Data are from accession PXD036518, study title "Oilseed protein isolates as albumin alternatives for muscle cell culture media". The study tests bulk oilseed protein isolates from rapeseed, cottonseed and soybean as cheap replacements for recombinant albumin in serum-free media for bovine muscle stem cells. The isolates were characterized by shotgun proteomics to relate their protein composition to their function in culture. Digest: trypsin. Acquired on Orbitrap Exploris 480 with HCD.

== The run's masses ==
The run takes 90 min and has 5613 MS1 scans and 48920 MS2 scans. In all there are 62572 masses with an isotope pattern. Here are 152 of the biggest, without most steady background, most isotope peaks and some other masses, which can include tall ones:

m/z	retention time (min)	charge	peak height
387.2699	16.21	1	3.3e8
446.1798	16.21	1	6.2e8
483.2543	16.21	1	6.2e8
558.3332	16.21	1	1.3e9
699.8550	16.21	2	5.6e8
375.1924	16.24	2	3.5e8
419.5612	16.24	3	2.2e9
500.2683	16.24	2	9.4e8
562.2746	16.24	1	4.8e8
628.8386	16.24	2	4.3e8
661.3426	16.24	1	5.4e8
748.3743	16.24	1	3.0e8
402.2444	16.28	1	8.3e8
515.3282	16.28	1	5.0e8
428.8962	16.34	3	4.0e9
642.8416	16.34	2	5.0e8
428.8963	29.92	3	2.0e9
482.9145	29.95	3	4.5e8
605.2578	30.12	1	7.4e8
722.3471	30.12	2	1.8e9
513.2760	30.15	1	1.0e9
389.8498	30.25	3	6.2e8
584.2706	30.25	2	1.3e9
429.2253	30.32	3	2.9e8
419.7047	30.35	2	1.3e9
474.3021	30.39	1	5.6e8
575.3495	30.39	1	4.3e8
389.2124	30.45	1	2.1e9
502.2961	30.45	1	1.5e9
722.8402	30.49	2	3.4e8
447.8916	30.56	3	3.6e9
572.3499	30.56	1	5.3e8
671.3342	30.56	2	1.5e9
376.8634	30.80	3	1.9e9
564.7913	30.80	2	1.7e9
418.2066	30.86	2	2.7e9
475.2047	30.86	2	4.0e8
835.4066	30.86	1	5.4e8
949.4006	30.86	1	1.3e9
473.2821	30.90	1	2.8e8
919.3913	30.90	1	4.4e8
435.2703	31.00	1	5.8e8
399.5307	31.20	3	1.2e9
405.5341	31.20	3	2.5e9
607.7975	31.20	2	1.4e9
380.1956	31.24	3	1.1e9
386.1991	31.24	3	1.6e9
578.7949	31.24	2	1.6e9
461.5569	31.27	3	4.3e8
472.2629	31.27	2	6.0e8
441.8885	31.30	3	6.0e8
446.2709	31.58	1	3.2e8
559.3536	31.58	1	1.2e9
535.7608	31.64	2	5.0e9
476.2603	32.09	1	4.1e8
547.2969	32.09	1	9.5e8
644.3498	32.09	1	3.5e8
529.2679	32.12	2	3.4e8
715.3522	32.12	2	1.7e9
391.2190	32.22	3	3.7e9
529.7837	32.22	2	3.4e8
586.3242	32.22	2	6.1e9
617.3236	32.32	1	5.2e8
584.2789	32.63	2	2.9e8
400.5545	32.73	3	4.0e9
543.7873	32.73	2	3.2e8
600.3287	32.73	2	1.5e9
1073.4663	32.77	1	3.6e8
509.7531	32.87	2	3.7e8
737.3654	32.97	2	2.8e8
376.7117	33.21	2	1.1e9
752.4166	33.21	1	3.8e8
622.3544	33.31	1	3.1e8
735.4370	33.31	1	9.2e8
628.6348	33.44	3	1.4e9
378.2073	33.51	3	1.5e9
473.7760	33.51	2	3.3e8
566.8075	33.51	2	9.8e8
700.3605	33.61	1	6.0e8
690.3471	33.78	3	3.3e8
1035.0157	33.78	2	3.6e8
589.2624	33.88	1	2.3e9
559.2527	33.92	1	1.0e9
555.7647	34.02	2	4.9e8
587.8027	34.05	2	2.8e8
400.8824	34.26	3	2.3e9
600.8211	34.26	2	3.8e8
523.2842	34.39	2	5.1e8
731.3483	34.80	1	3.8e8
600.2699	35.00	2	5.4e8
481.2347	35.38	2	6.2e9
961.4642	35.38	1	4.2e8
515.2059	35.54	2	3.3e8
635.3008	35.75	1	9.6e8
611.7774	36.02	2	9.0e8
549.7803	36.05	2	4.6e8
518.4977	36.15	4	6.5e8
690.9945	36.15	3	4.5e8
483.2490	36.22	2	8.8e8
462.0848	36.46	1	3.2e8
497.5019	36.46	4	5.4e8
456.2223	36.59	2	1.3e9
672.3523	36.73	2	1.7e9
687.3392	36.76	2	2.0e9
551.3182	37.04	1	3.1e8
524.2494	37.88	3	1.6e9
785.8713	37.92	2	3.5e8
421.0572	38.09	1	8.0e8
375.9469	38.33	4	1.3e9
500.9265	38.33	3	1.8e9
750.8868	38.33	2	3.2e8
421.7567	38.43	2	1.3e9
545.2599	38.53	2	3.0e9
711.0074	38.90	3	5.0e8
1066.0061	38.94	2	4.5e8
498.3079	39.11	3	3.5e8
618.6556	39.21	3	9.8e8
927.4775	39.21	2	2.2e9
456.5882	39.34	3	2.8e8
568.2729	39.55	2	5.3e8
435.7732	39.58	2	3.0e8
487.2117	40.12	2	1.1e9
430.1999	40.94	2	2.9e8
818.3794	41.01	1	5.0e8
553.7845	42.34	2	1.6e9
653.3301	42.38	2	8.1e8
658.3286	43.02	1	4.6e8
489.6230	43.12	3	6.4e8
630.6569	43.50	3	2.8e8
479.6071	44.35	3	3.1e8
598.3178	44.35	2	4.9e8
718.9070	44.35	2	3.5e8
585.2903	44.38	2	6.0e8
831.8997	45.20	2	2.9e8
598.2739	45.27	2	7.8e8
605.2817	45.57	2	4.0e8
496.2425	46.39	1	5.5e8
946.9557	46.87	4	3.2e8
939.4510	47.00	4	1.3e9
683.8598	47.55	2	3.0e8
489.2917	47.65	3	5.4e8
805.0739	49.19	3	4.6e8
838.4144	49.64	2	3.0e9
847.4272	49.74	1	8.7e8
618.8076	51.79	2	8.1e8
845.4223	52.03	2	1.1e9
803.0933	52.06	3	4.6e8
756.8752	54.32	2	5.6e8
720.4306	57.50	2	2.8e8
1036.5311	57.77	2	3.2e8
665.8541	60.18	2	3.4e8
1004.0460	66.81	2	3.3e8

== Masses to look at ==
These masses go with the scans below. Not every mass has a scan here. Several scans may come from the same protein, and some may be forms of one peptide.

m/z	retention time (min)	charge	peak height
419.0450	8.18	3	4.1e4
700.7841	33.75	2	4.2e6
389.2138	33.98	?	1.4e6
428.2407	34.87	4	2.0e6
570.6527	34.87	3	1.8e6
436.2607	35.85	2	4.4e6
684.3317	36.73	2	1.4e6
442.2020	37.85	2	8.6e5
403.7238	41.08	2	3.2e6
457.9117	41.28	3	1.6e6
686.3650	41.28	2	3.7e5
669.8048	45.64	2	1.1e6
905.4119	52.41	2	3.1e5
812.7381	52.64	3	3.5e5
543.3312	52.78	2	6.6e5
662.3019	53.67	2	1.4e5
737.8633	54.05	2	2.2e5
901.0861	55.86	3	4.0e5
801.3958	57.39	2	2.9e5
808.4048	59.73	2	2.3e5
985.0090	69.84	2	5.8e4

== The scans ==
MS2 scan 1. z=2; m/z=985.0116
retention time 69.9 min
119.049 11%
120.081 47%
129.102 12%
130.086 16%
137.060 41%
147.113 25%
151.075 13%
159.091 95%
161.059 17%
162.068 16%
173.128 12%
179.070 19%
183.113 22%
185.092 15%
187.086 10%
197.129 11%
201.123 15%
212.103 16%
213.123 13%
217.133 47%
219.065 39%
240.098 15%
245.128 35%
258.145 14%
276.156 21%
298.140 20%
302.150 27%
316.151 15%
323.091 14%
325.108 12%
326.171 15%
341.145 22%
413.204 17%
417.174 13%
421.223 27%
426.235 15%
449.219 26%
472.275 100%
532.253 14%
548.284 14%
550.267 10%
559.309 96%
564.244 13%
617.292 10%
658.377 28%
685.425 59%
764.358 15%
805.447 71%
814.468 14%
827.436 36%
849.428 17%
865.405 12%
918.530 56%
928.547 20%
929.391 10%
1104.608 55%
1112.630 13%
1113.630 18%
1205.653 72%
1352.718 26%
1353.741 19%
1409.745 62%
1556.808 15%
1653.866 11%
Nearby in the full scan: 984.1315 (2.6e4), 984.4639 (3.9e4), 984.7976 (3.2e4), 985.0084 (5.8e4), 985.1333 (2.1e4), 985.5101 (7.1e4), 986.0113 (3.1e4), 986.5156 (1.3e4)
First choice: VTDPFGFTWIFVSPVEK
Conf.: secure
Assignments: imm(F) (120.081), y1-H2O (129.102), y1-NH3 (130.086), y1 (147.113), imm(W) (159.091), a2 (173.128), b2-H2O (183.113), int(SP) (185.092), int(PV) (197.129), b2 (201.123), int(PF-CO) (217.133), int(PF) (245.128), y2-H2O (258.145), y2 (276.156), b3-H2O (298.140), int(PFG) (302.150), b3 (316.151), int(PVE) (326.171), b4 (413.204), int(DPFG) (417.174), int(PFGF) (449.219), y4 (472.275), int(FTWI) (548.284), int(PFGFT) (550.267), y5 (559.309), b6 (617.292), y6 (658.377), b7 (764.358), y7 (805.447), y14^2+ (827.436), b8 (865.405), y8 (918.530), y9 (1104.608), y10 (1205.653), y11 (1352.718), y12 (1409.745), y13 (1556.808), y14 (1653.866)

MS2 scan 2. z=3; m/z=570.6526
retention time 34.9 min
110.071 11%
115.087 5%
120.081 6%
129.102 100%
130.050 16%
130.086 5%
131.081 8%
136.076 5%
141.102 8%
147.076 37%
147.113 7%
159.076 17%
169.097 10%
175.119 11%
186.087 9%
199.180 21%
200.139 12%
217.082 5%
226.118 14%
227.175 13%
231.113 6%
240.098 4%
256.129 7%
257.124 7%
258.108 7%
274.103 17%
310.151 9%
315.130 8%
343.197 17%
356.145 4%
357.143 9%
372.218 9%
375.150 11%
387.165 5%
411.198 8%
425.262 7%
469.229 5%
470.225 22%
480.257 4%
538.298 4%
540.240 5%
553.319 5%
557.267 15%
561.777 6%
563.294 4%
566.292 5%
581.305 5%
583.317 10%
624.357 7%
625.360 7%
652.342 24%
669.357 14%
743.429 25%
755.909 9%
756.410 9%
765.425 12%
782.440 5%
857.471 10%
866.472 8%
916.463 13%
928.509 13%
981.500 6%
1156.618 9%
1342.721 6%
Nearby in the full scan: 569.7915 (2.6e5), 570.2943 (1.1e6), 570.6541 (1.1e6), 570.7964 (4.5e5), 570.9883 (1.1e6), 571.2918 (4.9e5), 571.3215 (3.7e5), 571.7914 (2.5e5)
First choice: AKPASVDIANPEELKK
Conf.: secure
Assignments: y1-H2O (129.102), y1-NH3 (130.086), y1 (147.113), b2 (200.139), int(PAS) (256.129), int(PEE) (356.145), y6^2+ (372.218), int(PEEL) (469.229), int(PASVD) (470.225), b7 (669.357), y6 (743.429), y14^2+ (755.909), y14^2+ 13C (756.410), b8 (782.440), y7 (857.471), y8 (928.509), y10 (1156.618), y12 (1342.721)

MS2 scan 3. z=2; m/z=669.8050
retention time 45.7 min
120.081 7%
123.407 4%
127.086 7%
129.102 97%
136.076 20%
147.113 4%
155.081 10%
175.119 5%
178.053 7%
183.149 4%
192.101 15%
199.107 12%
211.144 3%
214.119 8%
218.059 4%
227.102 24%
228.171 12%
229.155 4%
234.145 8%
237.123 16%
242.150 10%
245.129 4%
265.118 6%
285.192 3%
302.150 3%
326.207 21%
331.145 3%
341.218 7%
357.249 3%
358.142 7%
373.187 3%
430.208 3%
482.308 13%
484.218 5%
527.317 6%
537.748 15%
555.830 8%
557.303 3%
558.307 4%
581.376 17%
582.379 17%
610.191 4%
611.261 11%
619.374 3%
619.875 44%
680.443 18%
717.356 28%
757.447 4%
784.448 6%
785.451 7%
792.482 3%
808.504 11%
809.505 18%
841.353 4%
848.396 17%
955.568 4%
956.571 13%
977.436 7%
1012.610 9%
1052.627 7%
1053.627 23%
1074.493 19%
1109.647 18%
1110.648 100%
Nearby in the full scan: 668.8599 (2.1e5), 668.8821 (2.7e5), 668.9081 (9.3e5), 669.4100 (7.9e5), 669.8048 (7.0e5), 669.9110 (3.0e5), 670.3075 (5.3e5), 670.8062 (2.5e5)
First choice: YTPEMPAWESK
Conf.: secure
Assignments: y1-H2O (129.102), imm(Y) (136.076), y1 (147.113), y2 (234.145), a2 (237.123), b2 (265.118), y9^2+ (537.748), y6 (717.356), y7 (848.396), y8 (977.436), y9 (1074.493)

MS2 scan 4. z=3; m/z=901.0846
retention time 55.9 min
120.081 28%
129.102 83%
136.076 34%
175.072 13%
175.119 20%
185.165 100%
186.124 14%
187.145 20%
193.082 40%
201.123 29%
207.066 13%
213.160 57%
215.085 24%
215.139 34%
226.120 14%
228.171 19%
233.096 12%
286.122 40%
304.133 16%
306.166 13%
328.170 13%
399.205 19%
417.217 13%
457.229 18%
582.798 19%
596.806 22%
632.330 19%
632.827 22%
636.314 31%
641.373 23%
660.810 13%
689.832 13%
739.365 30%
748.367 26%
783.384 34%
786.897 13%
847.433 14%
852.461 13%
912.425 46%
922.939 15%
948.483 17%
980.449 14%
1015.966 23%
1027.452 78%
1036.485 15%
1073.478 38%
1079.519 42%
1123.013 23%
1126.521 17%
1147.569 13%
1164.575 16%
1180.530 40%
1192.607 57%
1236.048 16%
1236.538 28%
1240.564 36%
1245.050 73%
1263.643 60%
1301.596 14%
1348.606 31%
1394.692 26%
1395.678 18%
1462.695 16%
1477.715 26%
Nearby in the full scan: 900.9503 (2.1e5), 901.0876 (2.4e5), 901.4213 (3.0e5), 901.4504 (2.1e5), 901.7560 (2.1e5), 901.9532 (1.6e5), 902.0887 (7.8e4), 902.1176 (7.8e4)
First choice: VLEDVDADRDGYINVDEFSTLC(cam)R
Conf.: secure
Assignments: imm(F) (120.081), imm(Y) (136.076), y1 (175.119), a2 (185.165), int(TL-CO) (187.145), b2 (213.160), int(TL) (215.139), b4 (457.229), y5 (636.314), y6 (783.384), y7 (912.425), y15^2+ (922.939), y16^2+ (980.449), y17^2+ (1015.966), y8 (1027.452), y18^2+ (1073.478), y19^2+ (1123.013), y9 (1126.521), y20^2+ (1180.530), y21-H2O^2+ (1236.048), y21-NH3^2+ (1236.538), y10 (1240.564), y21^2+ (1245.050), y22^2+ (1301.596), b12 (1348.606)
Apparently also in the isolation window: VKFSQQETMLAMTLSS/2 at m/z 900.95, with y2 (193.082), b2 (228.171), y3 (306.166), b7 (847.433), b8 (948.483), b9 (1079.519), b10 (1192.607), b11 (1263.643), b12 (1394.692)

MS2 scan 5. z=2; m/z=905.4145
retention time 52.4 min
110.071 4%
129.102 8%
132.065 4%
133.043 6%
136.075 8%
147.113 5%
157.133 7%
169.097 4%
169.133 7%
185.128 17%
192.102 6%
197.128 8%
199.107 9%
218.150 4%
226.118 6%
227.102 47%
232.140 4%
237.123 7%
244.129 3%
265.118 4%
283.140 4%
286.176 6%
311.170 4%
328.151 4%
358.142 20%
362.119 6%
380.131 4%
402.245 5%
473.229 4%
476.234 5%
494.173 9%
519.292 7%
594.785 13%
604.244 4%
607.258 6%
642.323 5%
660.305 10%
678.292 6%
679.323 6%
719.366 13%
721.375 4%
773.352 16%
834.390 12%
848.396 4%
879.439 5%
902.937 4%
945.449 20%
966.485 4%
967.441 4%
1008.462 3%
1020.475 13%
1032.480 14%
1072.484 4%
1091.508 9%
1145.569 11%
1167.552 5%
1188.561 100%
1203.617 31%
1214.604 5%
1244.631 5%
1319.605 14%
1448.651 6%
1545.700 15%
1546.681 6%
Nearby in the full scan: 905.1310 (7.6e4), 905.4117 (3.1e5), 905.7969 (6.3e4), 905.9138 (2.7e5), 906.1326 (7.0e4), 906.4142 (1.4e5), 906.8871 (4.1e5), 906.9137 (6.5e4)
First choice: YTPEMPAWDSTEGIGR
Conf.: probable
Assignments: imm(Y) (136.075), int(PA) (169.097), int(TP) (199.107), int(PE) (227.102), y2 (232.140), a2 (237.123), b2 (265.118), int(TPE) (328.151), int(PEM) (358.142), y4 (402.245), y11^2+ (594.785), b5-H2O (604.244), y12^2+ (660.305), y7 (719.366), y14^2+ (773.352), y8 (834.390), y9 (1020.475), y10 (1091.508), y11 (1188.561), y12 (1319.605), y13 (1448.651), y14 (1545.700)

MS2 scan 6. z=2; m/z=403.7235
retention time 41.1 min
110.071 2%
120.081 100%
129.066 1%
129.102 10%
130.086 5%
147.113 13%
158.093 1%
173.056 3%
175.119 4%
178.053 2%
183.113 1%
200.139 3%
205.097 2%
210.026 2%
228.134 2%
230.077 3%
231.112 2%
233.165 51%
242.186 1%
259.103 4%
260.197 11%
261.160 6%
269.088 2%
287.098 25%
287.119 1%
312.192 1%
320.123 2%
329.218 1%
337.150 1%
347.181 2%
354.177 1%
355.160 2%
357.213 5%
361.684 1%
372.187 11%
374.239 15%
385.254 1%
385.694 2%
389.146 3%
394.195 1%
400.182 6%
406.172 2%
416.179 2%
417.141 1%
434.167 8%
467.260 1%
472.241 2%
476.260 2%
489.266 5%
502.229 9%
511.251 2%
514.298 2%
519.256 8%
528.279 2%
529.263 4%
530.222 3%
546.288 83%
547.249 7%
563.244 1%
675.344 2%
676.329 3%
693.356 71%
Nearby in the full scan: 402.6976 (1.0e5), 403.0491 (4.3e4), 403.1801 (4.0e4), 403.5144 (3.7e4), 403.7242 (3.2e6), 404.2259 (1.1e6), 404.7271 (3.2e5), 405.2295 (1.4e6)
First choice: LFGDNLK
Conf.: probable
Assignments: imm(F) (120.081), y1-H2O (129.102), y1-NH3 (130.086), y1 (147.113), int(GD) (173.056), int(NL-CO) (200.139), int(FG) (205.097), int(NL) (228.134), int(DN) (230.077), a2 (233.165), y2-H2O (242.186), y2 (260.197), b2 (261.160), int(GDN) (287.098), int(FGD) (320.123), y6^2+ (347.181), y3-NH3 (357.213), y3 (374.239), int(GDNL) (400.182), int(FGDN) (434.167), y4-NH3 (472.241), y4 (489.266), a5 (519.256), y5-H2O (528.279), y5-NH3 (529.263), b5-NH3 (530.222), y5 (546.288), b5 (547.249), y6-H2O (675.344), y6-NH3 (676.329), y6 (693.356)

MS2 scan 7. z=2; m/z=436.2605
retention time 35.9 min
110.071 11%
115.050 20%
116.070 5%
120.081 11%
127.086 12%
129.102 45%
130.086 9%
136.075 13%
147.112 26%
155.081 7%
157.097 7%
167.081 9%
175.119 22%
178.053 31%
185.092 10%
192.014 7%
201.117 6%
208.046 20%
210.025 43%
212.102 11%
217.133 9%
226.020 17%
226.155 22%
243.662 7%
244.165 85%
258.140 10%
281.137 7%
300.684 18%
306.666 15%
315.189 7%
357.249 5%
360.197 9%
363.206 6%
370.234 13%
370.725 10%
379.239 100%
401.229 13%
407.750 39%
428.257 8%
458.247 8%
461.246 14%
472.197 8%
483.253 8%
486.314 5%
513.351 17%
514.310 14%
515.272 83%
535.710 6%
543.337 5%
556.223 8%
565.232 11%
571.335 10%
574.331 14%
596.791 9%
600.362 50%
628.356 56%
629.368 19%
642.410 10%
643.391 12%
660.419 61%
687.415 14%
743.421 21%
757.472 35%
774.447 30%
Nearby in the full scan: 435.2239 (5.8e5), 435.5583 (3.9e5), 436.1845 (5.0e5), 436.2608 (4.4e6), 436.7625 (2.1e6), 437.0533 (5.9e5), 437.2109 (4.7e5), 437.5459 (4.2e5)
First choice: NPFRIPK
Conf.: secure
Assignments: imm(F) (120.081), y1-H2O (129.102), y1-NH3 (130.086), y1 (147.112), b2 (212.102), y2-H2O (226.155), y2 (244.165), b4^2+ (258.140), y3 (357.249), b6^2+ (363.206), y6-NH3^2+ (370.725), y6^2+ (379.239), int(PFR) (401.229), y4 (513.351), int(PFRI) (514.310), b4 (515.272), a5 (600.362), b5 (628.356), y5-NH3 (643.391), y5 (660.419), y6 (757.472)

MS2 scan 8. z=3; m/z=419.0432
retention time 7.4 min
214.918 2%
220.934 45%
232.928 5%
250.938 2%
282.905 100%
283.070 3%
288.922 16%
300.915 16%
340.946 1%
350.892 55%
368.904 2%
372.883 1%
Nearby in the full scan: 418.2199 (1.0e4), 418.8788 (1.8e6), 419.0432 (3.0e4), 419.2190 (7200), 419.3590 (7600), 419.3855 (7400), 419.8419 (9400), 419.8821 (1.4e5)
First choice: none found

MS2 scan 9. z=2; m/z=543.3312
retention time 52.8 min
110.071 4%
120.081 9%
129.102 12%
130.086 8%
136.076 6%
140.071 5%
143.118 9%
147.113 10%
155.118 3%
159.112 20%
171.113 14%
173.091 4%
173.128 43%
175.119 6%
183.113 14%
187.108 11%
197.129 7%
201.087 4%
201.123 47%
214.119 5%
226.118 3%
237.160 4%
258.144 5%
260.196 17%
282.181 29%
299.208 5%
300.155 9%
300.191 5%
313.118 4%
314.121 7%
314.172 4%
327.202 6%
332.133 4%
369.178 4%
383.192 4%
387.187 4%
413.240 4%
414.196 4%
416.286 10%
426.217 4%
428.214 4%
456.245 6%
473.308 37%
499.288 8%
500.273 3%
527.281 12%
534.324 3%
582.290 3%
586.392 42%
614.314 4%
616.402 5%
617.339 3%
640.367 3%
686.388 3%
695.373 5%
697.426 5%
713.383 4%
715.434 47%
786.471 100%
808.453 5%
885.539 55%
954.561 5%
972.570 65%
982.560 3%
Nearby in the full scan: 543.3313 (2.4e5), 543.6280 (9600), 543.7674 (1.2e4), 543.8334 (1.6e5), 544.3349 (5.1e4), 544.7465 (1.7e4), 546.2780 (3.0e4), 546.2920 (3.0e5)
First choice: ISVAELGGVLK
Conf.: secure
Assignments: y1-H2O (129.102), y1-NH3 (130.086), int(VA-CO) (143.118), y1 (147.113), int(SV-CO) (159.112), int(VA) (171.113), int(AE-CO) (173.091), a2 (173.128), b2-H2O (183.113), int(SV) (187.108), int(AE) (201.087), b2 (201.123), int(GGV) (214.119), y5^2+ (237.160), int(SVA) (258.144), y2 (260.196), b3-H2O (282.181), int(VAE) (300.155), b3 (300.191), int(AEL) (314.172), int(LGGV) (327.202), int(SVAE) (387.187), int(VAEL) (413.240), y4 (416.286), y5 (473.308), b5 (500.273), p-H2O^2+ (534.324), y6 (586.392), y7-H2O (697.426), y7 (715.434), y8 (786.471), b9-H2O (808.453), y9 (885.539), y10-H2O (954.561), y10 (972.570)

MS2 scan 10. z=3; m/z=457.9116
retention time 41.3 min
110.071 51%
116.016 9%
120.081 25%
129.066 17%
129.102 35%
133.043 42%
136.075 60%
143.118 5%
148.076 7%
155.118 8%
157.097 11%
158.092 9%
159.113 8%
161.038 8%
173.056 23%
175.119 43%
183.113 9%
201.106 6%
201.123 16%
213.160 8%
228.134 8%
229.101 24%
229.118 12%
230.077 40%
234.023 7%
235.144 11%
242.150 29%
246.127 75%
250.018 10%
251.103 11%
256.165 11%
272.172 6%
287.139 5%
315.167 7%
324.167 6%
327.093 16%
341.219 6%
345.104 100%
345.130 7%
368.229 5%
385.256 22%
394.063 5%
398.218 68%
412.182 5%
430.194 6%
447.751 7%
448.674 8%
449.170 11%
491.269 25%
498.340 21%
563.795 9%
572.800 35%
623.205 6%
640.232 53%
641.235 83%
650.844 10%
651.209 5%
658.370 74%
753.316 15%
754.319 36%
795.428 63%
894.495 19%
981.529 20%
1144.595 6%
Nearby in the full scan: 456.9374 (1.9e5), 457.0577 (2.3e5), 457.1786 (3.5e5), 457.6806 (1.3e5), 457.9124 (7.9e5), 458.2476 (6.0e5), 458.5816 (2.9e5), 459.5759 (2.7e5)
First choice: AGVYSVHC(cam)LPLR
Conf.: secure
Assignments: imm(H) (110.071), b2 (129.066), int(GV-CO) (129.102), imm(C(cam)) (133.043), imm(Y) (136.075), int(GV) (157.097), y1-NH3 (158.092), y1 (175.119), b3 (228.134), int(YS) (251.103), int(SVH) (324.167), y3-NH3 (368.229), y3 (385.256), y6^2+ (398.218), y7^2+ (447.751), y8^2+ (491.269), y4 (498.340), y9-H2O^2+ (563.795), y9^2+ (572.800), y11^2+ (650.844), y5 (658.370), y6 (795.428), y7 (894.495), y8 (981.529), y9 (1144.595)

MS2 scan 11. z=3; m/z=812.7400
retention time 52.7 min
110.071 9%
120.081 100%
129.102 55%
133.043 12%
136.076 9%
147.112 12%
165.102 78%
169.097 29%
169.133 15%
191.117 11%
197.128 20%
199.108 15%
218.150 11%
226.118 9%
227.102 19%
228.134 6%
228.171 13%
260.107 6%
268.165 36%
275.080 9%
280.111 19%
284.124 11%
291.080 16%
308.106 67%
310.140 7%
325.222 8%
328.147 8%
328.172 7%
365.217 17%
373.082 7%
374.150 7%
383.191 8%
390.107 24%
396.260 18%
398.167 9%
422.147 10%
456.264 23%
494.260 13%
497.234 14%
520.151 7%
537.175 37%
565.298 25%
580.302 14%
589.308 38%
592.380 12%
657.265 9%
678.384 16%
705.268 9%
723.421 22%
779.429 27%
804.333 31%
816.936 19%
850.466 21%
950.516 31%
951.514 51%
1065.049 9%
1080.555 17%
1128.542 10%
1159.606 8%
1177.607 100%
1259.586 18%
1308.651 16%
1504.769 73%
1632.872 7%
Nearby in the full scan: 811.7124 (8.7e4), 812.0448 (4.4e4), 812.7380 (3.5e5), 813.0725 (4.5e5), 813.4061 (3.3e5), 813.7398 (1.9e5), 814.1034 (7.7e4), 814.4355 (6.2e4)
First choice: FC(cam)NDPAVKPVMPETATLAEFAK
Conf.: secure
Assignments: imm(F) (120.081), y1-H2O (129.102), imm(C(cam)) (133.043), y1 (147.112), int(PA) (169.097), int(PV-CO) (169.133), int(PV) (197.128), int(PE-CO) (199.108), y2 (218.150), int(PE) (227.102), int(VK) (228.171), int(PAV) (268.165), int(C(cam)N) (275.080), a2 (280.111), int(DPA) (284.124), b2 (308.106), int(VKP) (325.222), y3 (365.217), int(DPAV) (383.191), int(C(cam)ND) (390.107), int(PAVK) (396.260), int(NDPA) (398.167), b3 (422.147), int(KPVM) (456.264), y4 (494.260), b4-NH3 (520.151), b4 (537.175), y5 (565.298), y11-H2O^2+ (580.302), y11^2+ (589.308), int(PAVKPV) (592.380), y6 (678.384), b6 (705.268), y7 (779.429), b7 (804.333), y15^2+ (816.936), y8 (850.466), y18^2+ (950.516), y9 (951.514), y20^2+ (1065.049), y10 (1080.555), b10 (1128.542), y11-H2O (1159.606), y11 (1177.607), b11 (1259.586), y12 (1308.651), y14 (1504.769), y15 (1632.872)

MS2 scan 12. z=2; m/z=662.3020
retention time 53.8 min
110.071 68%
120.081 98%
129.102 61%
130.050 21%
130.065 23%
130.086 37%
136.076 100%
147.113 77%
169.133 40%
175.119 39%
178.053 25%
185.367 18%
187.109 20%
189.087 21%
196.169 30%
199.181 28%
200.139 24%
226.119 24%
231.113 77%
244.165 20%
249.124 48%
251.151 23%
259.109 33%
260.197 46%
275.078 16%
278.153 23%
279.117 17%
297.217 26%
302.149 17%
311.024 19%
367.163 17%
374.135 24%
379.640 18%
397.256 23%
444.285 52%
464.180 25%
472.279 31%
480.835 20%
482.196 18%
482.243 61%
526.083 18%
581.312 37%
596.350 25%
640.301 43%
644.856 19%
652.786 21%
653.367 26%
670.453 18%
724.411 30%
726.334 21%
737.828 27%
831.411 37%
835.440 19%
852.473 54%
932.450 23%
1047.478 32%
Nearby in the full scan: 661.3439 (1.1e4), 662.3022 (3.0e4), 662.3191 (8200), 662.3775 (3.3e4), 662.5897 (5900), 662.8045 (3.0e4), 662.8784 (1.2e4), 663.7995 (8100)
First choice: EFDTSYVGFMK
Conf.: secure
Assignments: imm(F) (120.081), y1-H2O (129.102), y1-NH3 (130.086), imm(Y) (136.076), y1 (147.113), a2 (249.124), b2-H2O (259.109), y2 (278.153), b3-H2O (374.135), y4 (482.243), y5 (581.312), y7 (831.411), y8 (932.450), y9 (1047.478)

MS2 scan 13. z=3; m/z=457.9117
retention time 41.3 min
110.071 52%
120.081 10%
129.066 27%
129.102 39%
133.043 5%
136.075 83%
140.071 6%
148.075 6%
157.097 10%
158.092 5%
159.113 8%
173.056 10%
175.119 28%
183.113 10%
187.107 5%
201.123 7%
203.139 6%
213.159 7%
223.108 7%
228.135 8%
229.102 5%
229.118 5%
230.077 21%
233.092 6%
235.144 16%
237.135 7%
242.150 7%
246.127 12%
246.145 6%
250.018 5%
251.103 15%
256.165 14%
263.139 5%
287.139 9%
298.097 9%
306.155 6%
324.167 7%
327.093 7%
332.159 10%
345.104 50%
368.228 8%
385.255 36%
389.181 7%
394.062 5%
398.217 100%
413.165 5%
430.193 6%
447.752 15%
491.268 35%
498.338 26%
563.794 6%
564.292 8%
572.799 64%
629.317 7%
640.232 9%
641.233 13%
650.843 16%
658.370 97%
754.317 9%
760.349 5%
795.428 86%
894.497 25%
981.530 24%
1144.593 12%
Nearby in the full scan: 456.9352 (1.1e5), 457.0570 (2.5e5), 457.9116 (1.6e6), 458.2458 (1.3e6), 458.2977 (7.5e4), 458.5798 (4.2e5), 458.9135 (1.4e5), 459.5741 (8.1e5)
Same precursor as scan 10 and at about the same time. The peaks in common include that scan's y6^2+, y7, y7^2+, y8, y8^2+, y9, y9^2+ and y11^2+.
First choice: AGVYSVHC(cam)LPLR
Conf.: secure
Assignments: imm(H) (110.071), b2 (129.066), int(GV-CO) (129.102), imm(C(cam)) (133.043), imm(Y) (136.075), int(GV) (157.097), y1-NH3 (158.092), int(SV-CO) (159.113), y1 (175.119), int(SV) (187.107), int(YS-CO) (223.108), b3 (228.135), int(YS-H2O) (233.092), int(VY-CO) (235.144), int(VH) (237.135), int(YS) (251.103), int(VY) (263.139), int(HC(cam)) (298.097), int(SVH-H2O) (306.155), int(SVH) (324.167), y3-NH3 (368.228), y3 (385.255), y6^2+ (398.217), y7^2+ (447.752), y8^2+ (491.268), y4 (498.338), y9-H2O^2+ (563.794), y9-NH3^2+ (564.292), y9^2+ (572.799), y11^2+ (650.843), y5 (658.370), y6 (795.428), y7 (894.497), y8 (981.530), y9 (1144.593)

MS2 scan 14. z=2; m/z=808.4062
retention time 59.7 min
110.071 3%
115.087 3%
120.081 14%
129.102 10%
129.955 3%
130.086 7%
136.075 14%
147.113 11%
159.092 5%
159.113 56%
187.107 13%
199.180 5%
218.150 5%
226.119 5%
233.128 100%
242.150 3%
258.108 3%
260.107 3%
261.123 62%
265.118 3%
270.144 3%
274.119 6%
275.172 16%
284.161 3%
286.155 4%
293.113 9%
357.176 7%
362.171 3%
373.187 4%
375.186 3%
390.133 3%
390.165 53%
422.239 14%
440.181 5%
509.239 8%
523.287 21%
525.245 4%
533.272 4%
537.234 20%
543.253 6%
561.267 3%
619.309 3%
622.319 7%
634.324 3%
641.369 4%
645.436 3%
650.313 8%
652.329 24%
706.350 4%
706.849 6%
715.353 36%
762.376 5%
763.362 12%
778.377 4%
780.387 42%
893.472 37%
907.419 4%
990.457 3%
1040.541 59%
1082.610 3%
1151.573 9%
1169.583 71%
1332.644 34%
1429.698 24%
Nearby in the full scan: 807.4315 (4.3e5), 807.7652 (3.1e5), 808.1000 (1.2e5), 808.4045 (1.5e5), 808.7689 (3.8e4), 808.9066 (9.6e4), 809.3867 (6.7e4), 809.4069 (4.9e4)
First choice: SVPYEFLQETFGAK
Conf.: secure
Assignments: imm(F) (120.081), y1-H2O (129.102), y1-NH3 (130.086), imm(Y) (136.075), y1 (147.113), a2 (159.113), b2 (187.107), y2 (218.150), int(PY-CO) (233.128), int(LQ) (242.150), int(QE) (258.108), int(PY) (261.123), int(YE-CO) (265.118), y3 (275.172), b3 (284.161), int(YE) (293.113), int(PYE) (390.165), y4 (422.239), int(YEF) (440.181), y5 (523.287), int(PYEF) (537.234), y6-H2O (634.324), int(PYEFL) (650.313), y6 (652.329), y12-H2O^2+ (706.350), y12-H2O^2+ 13C (706.849), y12^2+ (715.353), y7-H2O (762.376), y7-NH3 (763.362), int(PYEFLQ) (778.377), y7 (780.387), y8 (893.472), y9 (1040.541), y10-H2O (1151.573), y10 (1169.583), y11 (1332.644), y12 (1429.698)

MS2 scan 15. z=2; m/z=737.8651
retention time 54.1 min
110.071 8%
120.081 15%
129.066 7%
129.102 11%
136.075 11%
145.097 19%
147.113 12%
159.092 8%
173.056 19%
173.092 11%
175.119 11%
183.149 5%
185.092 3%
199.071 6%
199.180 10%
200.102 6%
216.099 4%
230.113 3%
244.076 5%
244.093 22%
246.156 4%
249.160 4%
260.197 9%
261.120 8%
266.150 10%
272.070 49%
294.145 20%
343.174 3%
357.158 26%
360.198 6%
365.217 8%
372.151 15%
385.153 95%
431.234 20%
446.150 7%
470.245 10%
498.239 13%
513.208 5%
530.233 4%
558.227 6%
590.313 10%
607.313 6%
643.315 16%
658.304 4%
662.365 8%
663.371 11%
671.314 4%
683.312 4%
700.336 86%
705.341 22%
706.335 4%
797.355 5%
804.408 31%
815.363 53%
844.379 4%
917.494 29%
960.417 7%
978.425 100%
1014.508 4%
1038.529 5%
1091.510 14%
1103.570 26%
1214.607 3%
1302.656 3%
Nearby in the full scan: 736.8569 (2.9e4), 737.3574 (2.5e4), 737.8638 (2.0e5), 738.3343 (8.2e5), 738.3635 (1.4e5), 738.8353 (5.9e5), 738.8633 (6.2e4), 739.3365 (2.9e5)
First choice: DGAQWLVDNTDIK
Conf.: secure
Assignments: y1-H2O (129.102), y1 (147.113), imm(W) (159.092), b2 (173.056), a3 (216.099), b3 (244.093), y2 (260.197), b4 (372.151), int(DNTD) (446.150), a5 (530.233), b5 (558.227), y5 (590.313), y10-H2O^2+ (607.313), a6 (643.315), b6 (671.314), y6 (705.341), y7 (804.408), y8 (917.494), y9 (1103.570), y10-NH3 (1214.607), y11 (1302.656)

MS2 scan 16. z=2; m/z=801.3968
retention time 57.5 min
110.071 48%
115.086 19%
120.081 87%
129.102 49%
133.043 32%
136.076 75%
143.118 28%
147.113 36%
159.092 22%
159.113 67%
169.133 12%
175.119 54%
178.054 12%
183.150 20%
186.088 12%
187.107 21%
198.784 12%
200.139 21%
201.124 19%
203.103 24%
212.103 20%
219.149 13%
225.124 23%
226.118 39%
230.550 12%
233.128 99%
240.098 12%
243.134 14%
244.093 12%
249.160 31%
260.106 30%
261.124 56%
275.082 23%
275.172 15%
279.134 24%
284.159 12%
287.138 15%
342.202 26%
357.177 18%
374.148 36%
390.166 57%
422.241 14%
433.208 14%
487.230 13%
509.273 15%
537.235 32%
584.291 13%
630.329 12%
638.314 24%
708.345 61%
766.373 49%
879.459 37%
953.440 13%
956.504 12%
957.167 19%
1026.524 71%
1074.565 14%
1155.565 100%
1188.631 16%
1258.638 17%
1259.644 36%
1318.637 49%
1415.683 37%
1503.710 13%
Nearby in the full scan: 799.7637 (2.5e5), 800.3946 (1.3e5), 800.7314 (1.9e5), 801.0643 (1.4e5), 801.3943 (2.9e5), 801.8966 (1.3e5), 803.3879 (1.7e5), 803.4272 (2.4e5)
First choice: SVPYEFLQESFGAK
Conf.: secure
Assignments: imm(F) (120.081), y1-H2O (129.102), imm(Y) (136.076), y1 (147.113), a2 (159.113), b2 (187.107), y2-H2O (200.139), y2-NH3 (201.124), int(PY-CO) (233.128), int(PY) (261.124), y3 (275.172), b3 (284.159), int(PYE) (390.166), y4 (422.241), y5 (509.273), int(PYEF) (537.235), y6 (638.314), y12^2+ (708.345), y7 (766.373), y8 (879.459), y9 (1026.524), y10 (1155.565), y11 (1318.637), y12 (1415.683)

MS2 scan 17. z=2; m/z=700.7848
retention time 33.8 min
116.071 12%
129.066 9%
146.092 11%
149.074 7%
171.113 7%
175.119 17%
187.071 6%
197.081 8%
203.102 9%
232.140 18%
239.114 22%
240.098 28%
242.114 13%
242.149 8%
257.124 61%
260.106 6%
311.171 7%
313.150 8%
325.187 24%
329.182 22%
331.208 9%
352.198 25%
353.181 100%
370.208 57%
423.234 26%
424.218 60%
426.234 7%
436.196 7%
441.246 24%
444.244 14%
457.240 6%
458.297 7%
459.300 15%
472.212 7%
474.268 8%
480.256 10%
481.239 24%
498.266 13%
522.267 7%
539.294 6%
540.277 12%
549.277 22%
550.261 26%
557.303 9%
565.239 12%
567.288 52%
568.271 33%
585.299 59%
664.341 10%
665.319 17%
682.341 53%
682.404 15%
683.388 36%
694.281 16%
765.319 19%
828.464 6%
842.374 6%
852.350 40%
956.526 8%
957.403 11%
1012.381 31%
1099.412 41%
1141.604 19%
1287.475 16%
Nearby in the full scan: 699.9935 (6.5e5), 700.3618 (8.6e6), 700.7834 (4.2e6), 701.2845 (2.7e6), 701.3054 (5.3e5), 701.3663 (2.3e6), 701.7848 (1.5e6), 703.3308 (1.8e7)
First choice: LGMSC(cam)SAEEC(cam)TR
Conf.: secure
Assignments: b2 (171.113), y1 (175.119), y3 (436.196), y4 (565.239), y5 (694.281), y6 (765.319), y7 (852.350), y8 (1012.381), y9 (1099.412), y11 (1287.475)

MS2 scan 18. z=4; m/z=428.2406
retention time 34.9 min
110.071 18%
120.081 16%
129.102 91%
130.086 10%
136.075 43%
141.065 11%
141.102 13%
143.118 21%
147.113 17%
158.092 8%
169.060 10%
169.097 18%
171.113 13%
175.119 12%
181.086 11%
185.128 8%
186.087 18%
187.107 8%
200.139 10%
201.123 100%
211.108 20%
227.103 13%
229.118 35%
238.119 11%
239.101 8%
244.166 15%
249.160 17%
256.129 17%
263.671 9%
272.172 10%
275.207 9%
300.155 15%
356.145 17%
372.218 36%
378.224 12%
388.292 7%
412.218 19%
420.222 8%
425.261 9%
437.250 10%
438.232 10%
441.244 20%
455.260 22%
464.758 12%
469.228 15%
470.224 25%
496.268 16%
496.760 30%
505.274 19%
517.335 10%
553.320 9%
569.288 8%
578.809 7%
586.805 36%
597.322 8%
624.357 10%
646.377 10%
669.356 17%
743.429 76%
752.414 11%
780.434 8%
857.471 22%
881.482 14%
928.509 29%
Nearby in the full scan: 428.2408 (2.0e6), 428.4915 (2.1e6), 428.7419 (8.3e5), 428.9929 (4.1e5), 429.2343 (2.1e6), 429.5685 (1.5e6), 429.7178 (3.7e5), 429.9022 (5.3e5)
Same neutral mass as scan 2, at another charge and at about the same time. The peaks in common include scan 2's b2, b7, y1, y6, y6^2+, y7 and y8.
First choice: AKPASVDIANPEELKK
Conf.: secure
Assignments: y1-H2O (129.102), y1-NH3 (130.086), y1 (147.113), b2 (200.139), int(PAS-H2O) (238.119), int(PAS) (256.129), y2 (275.207), int(DIA) (300.155), int(PEE) (356.145), y6^2+ (372.218), y3 (388.292), b5-H2O (437.250), b5-NH3 (438.232), b5 (455.260), y8^2+ (464.758), int(PEEL) (469.228), int(PASVD) (470.224), y4 (517.335), y10^2+ (578.809), int(PEELK) (597.322), y5 (646.377), b7 (669.356), y6 (743.429), y7 (857.471), y8 (928.509)

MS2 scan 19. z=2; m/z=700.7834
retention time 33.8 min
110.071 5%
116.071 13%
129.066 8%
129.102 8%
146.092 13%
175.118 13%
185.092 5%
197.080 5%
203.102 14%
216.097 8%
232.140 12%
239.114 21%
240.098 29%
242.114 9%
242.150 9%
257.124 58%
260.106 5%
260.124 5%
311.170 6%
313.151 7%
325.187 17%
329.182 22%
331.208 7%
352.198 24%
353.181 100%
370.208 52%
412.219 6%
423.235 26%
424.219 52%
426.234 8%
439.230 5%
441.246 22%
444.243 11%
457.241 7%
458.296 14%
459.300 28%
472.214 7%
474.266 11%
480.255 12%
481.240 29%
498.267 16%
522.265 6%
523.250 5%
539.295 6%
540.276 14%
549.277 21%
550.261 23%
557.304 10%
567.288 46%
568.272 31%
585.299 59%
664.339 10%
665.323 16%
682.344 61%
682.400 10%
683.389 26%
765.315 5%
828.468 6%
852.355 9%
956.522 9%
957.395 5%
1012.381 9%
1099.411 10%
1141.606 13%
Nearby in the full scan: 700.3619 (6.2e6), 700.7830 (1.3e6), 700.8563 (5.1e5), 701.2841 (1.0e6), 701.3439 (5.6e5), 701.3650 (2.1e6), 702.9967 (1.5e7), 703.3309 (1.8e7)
The same precursor as scan 17 and at about the same time. Recurring here: that scan's y1, y6, y7, y8 and y9.
First choice: LGMSC(cam)SAEEC(cam)TR
Conf.: probable
Assignments: y1 (175.118), y6 (765.315), y7 (852.355), y8 (1012.381), y9 (1099.411)

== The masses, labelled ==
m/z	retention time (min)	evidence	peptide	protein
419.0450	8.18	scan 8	no label	-
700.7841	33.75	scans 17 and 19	LGMSC(cam)SAEEC(cam)TR	hypothetical protein (A0A817AQY6)
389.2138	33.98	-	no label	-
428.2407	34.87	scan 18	AKPASVDIANPEELKK	hypothetical protein (A0A817AQY6)
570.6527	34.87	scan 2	AKPASVDIANPEELKK	hypothetical protein (A0A817AQY6)
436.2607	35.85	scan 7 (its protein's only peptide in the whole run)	NPFRIPK	Protein SEMI-ROLLED LEAF 2 (A0A1U8LK40) (rests on one peptide)
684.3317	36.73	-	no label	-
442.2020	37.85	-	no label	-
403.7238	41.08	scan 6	LFGDNLK	-
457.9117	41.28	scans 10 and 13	AGVYSVHC(cam)LPLR	hypothetical protein (A0A816R388)
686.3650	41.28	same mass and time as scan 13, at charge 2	AGVYSVHC(cam)LPLR	hypothetical protein (A0A816R388)
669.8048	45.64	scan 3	YTPEMPAWESK	hypothetical protein (A0A816R388)
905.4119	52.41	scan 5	YTPEMPAWDSTEGIGR	a variant or close relative of hypothetical protein (A0A816R388)
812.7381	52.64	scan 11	FC(cam)NDPAVKPVMPETATLAEFAK	glutathione transferase (A0ABQ7ZA52)
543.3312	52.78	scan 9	ISVAELGGVLK	hypothetical protein (A0A817AQY6)
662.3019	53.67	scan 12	EFDTSYVGFMK	hypothetical protein (A0A816R388)
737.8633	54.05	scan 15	DGAQWLVDNTDIK	hypothetical protein (A0A816R388)
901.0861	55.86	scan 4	VLEDVDADRDGYINVDEFSTLC(cam)R	hypothetical protein (A0A817AQY6)
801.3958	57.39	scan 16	SVPYEFLQESFGAK	a variant or close relative of glutathione transferase (A0ABQ7ZA52)
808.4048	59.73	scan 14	SVPYEFLQETFGAK	glutathione transferase (A0ABQ7ZA52)
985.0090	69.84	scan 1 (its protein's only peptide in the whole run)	VTDPFGFTWIFVSPVEK	hypothetical protein (A0A816MVL3) (rests on one peptide)

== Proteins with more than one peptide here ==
- Scans 2, 4, 9, 17, 18 and 19: 4 peptides of hypothetical protein (DARMORV10_A08P30490.1, A0A817AQY6). These scans cover residues 11-26, 39-49, 63-85 and 120-131 of its 174 residues.
- Scans 3, 5, 10, 12, 13 and 15: 5 peptides of hypothetical protein (DARMORV10_C01P03680.1, A0A816R388) or of its close relatives.
- Scans 11, 14 and 16: 3 peptides of glutathione transferase (HID58_064493, A0ABQ7ZA52) or of its close relatives.